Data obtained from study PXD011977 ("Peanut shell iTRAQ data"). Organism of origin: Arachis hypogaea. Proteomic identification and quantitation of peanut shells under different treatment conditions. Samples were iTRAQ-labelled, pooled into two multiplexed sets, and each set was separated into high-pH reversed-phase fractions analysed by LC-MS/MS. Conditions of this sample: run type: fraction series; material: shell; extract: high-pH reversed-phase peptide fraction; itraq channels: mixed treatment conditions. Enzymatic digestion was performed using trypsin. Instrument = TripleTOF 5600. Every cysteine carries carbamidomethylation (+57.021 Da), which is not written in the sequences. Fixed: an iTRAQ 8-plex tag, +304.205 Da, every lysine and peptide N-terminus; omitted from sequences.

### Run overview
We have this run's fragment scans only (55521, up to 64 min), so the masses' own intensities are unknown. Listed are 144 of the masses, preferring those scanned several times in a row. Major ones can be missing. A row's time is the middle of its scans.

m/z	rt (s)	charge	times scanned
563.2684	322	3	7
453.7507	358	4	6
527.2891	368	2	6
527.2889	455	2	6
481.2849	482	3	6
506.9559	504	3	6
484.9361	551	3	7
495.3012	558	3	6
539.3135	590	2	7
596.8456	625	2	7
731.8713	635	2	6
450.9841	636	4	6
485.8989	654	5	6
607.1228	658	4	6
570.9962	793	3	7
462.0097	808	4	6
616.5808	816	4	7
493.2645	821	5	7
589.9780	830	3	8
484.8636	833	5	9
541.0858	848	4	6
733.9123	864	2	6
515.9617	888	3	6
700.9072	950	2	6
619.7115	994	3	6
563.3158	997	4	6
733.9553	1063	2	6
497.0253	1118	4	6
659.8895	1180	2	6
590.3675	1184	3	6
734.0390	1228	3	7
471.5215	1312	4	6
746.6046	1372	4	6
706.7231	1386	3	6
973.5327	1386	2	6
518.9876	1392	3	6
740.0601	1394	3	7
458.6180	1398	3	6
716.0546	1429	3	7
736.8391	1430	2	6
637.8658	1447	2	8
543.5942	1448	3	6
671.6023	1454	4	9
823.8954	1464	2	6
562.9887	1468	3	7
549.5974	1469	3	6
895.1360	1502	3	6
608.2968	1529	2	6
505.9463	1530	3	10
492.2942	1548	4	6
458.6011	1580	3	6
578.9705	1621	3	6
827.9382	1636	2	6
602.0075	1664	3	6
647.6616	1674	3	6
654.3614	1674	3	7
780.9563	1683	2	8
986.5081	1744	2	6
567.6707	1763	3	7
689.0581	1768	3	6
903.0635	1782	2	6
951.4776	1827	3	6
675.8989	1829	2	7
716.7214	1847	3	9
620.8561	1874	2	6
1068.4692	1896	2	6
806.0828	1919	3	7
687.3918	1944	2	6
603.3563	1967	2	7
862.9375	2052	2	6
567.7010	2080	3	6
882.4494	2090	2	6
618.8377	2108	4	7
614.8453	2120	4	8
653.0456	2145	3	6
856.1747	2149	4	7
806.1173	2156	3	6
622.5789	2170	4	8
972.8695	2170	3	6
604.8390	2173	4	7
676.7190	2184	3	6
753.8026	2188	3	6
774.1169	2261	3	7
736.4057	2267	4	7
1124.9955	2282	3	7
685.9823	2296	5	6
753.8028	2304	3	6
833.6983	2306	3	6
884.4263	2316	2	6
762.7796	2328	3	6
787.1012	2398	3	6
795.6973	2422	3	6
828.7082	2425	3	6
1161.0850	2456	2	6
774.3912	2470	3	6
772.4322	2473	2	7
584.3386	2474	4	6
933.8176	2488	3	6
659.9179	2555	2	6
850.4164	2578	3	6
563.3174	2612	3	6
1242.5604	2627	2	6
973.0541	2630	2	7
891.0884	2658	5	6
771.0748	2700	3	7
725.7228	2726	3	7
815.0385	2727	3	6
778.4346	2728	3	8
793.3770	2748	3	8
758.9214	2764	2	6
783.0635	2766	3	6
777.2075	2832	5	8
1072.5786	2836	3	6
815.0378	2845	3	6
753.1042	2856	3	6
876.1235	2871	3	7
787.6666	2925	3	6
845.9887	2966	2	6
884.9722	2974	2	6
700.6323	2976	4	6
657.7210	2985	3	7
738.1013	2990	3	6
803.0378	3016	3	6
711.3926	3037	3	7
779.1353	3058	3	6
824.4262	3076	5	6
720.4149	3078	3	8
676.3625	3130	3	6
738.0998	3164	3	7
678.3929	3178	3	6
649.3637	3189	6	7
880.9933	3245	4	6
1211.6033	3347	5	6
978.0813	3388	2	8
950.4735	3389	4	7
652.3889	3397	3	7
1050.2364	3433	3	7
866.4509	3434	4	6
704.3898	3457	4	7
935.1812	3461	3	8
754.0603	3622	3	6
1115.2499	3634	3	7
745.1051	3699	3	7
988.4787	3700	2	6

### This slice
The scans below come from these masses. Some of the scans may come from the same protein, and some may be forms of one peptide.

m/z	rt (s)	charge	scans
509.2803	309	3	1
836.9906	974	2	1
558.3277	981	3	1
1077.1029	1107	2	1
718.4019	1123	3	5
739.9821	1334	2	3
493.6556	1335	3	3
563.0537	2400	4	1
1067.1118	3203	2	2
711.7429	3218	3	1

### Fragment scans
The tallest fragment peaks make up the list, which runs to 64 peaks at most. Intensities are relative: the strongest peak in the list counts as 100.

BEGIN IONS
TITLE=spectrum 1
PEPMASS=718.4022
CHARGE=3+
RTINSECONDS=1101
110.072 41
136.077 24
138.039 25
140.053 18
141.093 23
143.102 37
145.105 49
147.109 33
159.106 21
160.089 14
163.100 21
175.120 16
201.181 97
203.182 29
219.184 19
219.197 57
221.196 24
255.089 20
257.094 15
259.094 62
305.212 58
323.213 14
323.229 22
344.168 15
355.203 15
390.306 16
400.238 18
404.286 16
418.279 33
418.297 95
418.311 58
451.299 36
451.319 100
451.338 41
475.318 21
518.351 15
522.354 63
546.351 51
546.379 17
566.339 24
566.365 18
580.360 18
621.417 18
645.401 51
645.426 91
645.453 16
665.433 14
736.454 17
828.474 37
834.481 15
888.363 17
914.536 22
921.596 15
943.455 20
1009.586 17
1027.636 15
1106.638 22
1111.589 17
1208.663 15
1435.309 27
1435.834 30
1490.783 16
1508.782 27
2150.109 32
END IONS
Peak annotations:
intact tag: 305.212
a_1: 390.306
b_1: 418.297
y_1: 451.319
b_2: 475.318
a_3: 518.351
y_2: 522.354
b_3: 546.351
y_3: 621.417
b_4: 645.426
y_4: 736.454
b_7: 914.536
b_8-H2O: 1009.586
y_12-H2O: 1490.783
y_12: 1508.782
Best hit: IGAVPN(+0.98)GLSTDSDVAK (confidence 90%)

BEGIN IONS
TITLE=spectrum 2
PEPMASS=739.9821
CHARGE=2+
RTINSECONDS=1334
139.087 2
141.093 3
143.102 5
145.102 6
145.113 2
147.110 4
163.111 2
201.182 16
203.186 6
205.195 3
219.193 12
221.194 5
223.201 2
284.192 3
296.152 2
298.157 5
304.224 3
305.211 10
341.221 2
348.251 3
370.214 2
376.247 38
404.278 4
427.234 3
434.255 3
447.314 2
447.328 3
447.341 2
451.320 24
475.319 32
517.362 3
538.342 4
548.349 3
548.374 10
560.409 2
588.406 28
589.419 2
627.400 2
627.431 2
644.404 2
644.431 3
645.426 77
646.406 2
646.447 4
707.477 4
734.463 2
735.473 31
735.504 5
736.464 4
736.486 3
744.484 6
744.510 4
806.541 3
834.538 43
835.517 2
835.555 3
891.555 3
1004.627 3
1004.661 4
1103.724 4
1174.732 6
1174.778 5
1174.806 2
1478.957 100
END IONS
Peak annotations:
intact tag: 305.211
a_1: 348.251
b_1: 376.247
a_2: 447.328
y_1: 451.320
b_2: 475.319
y_2: 548.374
a_3: 560.409
b_3: 588.406
y_3: 645.426
a_4: 707.477
b_4: 735.473
y_4: 744.484
a_5: 806.541
b_5: 834.538
y_5: 891.555
y_6: 1004.661
y_7: 1103.724
precursor: 1478.957
Best hit: AVLFVPPK (confidence 99%)

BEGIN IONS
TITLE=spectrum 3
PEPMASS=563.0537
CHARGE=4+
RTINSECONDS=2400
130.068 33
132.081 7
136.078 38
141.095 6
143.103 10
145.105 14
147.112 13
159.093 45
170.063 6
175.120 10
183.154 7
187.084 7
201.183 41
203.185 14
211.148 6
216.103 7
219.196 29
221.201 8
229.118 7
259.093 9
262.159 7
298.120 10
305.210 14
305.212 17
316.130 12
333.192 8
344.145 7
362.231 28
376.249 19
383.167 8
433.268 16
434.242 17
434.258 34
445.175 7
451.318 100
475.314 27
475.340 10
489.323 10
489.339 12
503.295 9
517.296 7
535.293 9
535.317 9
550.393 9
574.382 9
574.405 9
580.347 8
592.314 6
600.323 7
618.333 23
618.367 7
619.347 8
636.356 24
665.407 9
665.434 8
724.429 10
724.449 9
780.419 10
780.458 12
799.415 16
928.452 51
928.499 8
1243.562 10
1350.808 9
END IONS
Peak annotations:
imm(Y): 136.078
imm(W): 159.093
intact tag: 305.212
b_1: 434.258
int EWE: 445.175
y_1: 451.318
b_2-H2O: 517.296
b_2: 535.293
y_2: 550.393
b_3-H2O: 618.333
b_3: 636.356
y_3: 665.407
b_4: 799.415
b_5: 928.452
b_7: 1243.562
Best hit: ETTYEWELLNDVK with an M+1 precursor (confidence 60%); ETTYEWELLN(+0.98)DVK (confidence 40%)

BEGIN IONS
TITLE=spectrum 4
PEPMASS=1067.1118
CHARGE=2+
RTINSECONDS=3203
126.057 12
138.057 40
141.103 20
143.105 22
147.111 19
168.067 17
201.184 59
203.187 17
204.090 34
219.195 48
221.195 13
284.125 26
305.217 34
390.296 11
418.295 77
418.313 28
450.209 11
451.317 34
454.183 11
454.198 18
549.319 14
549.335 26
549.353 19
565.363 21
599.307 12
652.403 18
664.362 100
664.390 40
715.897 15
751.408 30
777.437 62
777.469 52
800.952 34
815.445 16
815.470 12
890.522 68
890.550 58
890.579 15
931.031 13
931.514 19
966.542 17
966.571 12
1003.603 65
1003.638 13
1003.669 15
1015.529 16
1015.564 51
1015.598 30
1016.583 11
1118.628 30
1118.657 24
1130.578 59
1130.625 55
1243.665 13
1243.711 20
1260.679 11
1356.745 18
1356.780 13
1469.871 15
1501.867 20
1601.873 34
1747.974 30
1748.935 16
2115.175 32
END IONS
Peak annotations:
a_1: 390.296
b_1: 418.295
y_1: 451.317
b_2: 549.335
y_2: 565.363
y_3: 652.403
b_3: 664.362
b_4: 777.437
y_4: 815.445
b_5: 890.522
b_6: 1003.603
y_6: 1015.564
b_7: 1118.657
y_7: 1130.578
y_8: 1243.665
y_9: 1356.780
y_10: 1469.871
Best hit: LMDILIN(+0.98)SLYSNK (confidence 99%)

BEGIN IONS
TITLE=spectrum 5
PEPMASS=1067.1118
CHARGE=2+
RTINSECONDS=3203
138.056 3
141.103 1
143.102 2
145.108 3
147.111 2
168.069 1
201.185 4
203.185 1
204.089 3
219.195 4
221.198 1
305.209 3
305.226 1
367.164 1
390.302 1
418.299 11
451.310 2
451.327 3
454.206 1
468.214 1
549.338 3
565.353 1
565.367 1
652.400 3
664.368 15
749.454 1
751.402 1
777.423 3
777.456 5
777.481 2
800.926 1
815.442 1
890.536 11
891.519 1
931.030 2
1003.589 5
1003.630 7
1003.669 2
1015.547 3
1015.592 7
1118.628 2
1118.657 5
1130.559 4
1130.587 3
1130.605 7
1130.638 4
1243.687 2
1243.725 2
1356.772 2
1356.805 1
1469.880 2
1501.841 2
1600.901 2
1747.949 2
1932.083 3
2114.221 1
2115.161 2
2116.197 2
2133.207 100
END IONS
Same precursor as scan 4 and at about the same time. Recurring here: scan 4's b_7, y_1, y_2, y_3, y_4, y_8, y_9 and y_10.
Peak annotations:
a_1: 390.302
b_1: 418.299
y_1: 451.310
b_2: 549.338
y_2: 565.367
y_3: 652.400
b_3: 664.368
a_4: 749.454
b_4: 777.456
y_4: 815.442
b_5: 890.536
b_6: 1003.630
y_6: 1015.592
b_7: 1118.657
y_7: 1130.605
y_8: 1243.687
y_9: 1356.772
y_10: 1469.880
Best hit: LMDILIN(+0.98)SLYSNK (confidence 99%)

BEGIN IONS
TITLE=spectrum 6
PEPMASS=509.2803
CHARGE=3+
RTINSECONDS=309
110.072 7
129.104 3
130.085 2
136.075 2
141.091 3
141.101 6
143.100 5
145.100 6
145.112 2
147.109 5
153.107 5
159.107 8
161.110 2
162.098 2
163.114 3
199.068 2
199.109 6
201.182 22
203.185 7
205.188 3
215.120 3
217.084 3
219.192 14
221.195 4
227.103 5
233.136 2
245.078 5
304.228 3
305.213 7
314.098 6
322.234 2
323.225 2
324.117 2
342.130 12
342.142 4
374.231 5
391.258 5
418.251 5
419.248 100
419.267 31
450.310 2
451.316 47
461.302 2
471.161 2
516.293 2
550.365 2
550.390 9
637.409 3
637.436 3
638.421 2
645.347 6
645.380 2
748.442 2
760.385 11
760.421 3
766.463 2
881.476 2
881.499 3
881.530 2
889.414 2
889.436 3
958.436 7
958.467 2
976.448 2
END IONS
Peak annotations:
int PE-CO: 199.109
int PE: 227.103
intact tag: 305.213
int PED-H2O: 324.117
int PED: 342.130
a_1: 391.258
b_1: 419.248
y_1: 451.316
y_2: 550.390
y_3: 637.409
b_3: 645.347
y_4-H2O: 748.442
b_4: 760.385
y_4: 766.463
y_5: 881.499
b_5: 889.414
b_6-H2O: 958.436
b_6: 976.448
Best hit: NPEDESVK (confidence 99%)

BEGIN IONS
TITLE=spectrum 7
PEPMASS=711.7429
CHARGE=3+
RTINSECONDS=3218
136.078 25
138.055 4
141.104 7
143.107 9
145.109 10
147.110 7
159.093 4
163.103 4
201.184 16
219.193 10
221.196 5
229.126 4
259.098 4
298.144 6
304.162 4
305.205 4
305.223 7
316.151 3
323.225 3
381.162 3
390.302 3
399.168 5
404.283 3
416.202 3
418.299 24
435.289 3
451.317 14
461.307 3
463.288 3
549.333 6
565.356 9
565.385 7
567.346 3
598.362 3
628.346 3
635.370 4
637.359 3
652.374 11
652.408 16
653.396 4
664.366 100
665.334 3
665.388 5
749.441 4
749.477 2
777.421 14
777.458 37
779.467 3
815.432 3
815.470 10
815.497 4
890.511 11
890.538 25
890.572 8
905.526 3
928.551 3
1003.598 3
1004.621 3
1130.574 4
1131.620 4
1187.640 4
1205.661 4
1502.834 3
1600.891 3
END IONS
The same neutral mass as scan 4, in a different charge state and at about the same time. Recurring here: that scan's b_1, b_2, b_3, b_5, b_6, y_1 and y_2.
Peak annotations:
imm(Y): 136.078
int IN(+0.98)S: 316.151
a_1: 390.302
b_1: 418.299
y_1: 451.317
b_2: 549.333
y_2: 565.356
y_3-NH3: 635.370
b_3: 664.366
b_4: 777.458
y_4: 815.470
b_5: 890.538
y_5: 928.551
b_6: 1003.598
b_8: 1205.661
Best hit: LMDILIN(+0.98)SLYSNK (confidence 80%); LMDILINSLYSNK with an M+1 precursor (confidence 10%)

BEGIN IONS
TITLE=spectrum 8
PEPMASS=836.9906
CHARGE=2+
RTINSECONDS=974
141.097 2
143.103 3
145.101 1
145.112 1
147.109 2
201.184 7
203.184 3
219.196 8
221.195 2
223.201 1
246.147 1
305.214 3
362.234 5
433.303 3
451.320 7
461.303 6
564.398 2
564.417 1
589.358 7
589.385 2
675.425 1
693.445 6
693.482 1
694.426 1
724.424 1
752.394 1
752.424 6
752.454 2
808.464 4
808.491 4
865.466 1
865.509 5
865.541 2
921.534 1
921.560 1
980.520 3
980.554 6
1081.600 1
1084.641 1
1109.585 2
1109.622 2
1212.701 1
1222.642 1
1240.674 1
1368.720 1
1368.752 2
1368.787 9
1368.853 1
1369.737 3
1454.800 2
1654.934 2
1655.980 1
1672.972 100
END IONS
Peak annotations:
intact tag: 305.214
a_2: 433.303
y_1: 451.320
b_2: 461.303
y_2: 564.398
y_3-H2O: 675.425
y_3: 693.445
y_4: 808.464
b_6: 865.509
b_7: 980.520
b_8: 1109.585
y_8: 1212.701
b_9: 1222.642
precursor: 1672.972
Best hit: VGYGLADELK (confidence 75%); VGYGALDELK (confidence 20%)

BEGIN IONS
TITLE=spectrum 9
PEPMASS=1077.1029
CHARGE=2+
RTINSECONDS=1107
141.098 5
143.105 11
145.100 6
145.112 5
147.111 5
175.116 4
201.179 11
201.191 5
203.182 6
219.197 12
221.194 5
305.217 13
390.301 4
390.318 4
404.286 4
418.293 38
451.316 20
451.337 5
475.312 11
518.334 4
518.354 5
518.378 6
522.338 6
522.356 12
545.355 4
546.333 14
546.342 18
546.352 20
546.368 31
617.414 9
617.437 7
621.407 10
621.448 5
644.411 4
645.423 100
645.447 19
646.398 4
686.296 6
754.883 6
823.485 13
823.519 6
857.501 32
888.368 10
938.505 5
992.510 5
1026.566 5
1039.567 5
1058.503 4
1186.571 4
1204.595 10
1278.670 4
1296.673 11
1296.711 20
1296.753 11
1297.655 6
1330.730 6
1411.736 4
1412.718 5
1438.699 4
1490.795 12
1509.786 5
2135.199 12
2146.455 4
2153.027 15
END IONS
Same neutral mass as scan 1, in a different charge state and at about the same time. Recurring here: scan 1's b_1, b_2, b_3, b_4, y_1 and y_2.
Peak annotations:
a_1: 390.301
b_1: 418.293
y_1: 451.316
b_2: 475.312
a_3: 518.354
y_2: 522.356
b_3: 546.352
b_4: 645.423
y_12++: 754.883
y_5: 823.485
b_6: 857.501
y_6: 938.505
y_7: 1039.567
y_10-H2O: 1278.670
y_10: 1296.711
b_11: 1330.730
y_11: 1411.736
Best hit: IGAVPN(+0.98)GLSTDSDVAK (confidence 98%)

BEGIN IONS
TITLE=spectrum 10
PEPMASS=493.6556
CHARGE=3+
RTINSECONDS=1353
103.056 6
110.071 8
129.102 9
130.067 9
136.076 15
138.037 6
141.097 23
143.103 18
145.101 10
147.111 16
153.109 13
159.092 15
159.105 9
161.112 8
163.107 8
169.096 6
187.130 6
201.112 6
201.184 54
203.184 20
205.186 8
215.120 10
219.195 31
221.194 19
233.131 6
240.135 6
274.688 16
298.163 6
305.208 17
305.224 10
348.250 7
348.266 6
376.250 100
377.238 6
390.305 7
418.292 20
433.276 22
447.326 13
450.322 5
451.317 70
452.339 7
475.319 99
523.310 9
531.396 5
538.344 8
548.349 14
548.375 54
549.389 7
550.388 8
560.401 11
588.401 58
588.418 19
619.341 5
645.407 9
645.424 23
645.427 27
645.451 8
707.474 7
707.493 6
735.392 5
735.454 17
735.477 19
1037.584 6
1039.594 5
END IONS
Same neutral mass as scan 2, at another charge and at about the same time. The peaks in common include scan 2's b_1, b_2, b_3, b_4, y_1, y_2 and y_3.
Peak annotations:
y_2++: 274.688
a_1: 348.250
b_1: 376.250
a_2: 447.326
y_1: 451.317
b_2: 475.319
y_2: 548.375
a_3: 560.401
b_3: 588.401
y_3: 645.424
a_4: 707.474
b_4: 735.477
Best hit: AVLFVPPK (confidence 99%)

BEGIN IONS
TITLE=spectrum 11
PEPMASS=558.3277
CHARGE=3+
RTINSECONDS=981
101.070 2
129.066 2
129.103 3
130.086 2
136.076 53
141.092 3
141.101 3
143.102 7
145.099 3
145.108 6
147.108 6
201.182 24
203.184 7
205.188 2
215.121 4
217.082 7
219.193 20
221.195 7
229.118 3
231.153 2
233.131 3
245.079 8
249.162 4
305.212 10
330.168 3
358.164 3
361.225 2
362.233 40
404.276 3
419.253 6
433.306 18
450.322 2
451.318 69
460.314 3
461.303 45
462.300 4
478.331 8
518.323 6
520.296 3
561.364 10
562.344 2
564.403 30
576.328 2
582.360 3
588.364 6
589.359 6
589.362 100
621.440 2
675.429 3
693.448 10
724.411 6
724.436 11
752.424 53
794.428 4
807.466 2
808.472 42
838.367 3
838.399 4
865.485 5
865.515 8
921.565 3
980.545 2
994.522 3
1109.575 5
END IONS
Peak annotations:
imm(Y): 136.076
intact tag: 305.212
int DEL: 358.164
b_1: 404.276
a_2: 433.306
y_1: 451.318
b_2: 461.303
y_2: 564.403
y_3-H2O: 675.429
y_3: 693.448
y_4: 808.472
b_6: 865.515
b_7: 980.545
b_8: 1109.575
Best hit: VGYGLADELK (confidence 70%); VGYGALDELK (confidence 25%)

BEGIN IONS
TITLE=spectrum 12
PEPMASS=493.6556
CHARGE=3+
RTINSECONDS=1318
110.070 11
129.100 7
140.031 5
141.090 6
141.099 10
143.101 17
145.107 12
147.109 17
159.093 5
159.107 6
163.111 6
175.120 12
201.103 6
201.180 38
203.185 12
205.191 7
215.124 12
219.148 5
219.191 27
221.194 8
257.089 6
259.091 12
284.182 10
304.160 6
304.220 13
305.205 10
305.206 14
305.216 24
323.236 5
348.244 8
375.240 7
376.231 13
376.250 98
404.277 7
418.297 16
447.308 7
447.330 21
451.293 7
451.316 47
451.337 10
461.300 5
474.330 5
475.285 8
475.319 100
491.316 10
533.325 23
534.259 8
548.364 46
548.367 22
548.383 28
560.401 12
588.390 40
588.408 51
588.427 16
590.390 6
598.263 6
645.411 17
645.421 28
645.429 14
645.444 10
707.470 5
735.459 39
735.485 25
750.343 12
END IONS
The same precursor as scan 10. Shared peaks include that scan's b_1, b_2, b_3, y_1, y_2 and y_3.
Peak annotations:
b_1: 376.250
a_2: 447.330
y_1: 451.316
b_2: 475.319
y_2: 548.367
a_3: 560.401
b_3: 588.408
y_3: 645.421
a_4: 707.470
b_4: 735.459
Best hit: AVLFVPPK (confidence 99%)

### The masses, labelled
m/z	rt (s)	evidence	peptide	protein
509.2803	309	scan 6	NPEDESVK	Endoplasmin homolog (A0A445CCH7)
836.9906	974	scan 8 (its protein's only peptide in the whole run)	VGYGLADELK (uncertain)	C2H2-type domain-containing protein (A0A445AFW4), if the peptide is right (rests on one peptide)
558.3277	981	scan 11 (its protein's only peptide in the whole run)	VGYGLADELK (uncertain)	C2H2-type domain-containing protein (A0A445AFW4), if the peptide is right (rests on one peptide)
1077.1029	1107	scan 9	IGAVPN(+0.98)GLSTDSDVAK	Endoplasmin homolog (A0A445CCH7)
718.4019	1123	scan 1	IGAVPN(+0.98)GLSTDSDVAK	Endoplasmin homolog (A0A445CCH7)
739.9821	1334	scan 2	AVLFVPPK	Endoplasmin homolog (A0A445CCH7)
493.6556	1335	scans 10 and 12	AVLFVPPK	Endoplasmin homolog (A0A445CCH7)
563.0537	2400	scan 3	ETTYEWELLNDVK with an M+1 precursor (uncertain)	Endoplasmin homolog (A0A445CCH7)
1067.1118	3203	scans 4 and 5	LMDILIN(+0.98)SLYSNK	Endoplasmin homolog (A0A445CCH7)
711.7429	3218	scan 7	LMDILIN(+0.98)SLYSNK (uncertain)	Endoplasmin homolog (A0A445CCH7)

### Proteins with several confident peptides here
- Scans 1, 2, 3, 4, 5, 6, 7, 9, 10 and 12: 5 peptides of Endoplasmin homolog (Ahy_A07g034704, A0A445CCH7). These scans cover residues 47-62, 89-101, 332-344, 391-398 and 725-732 of its 805 residues.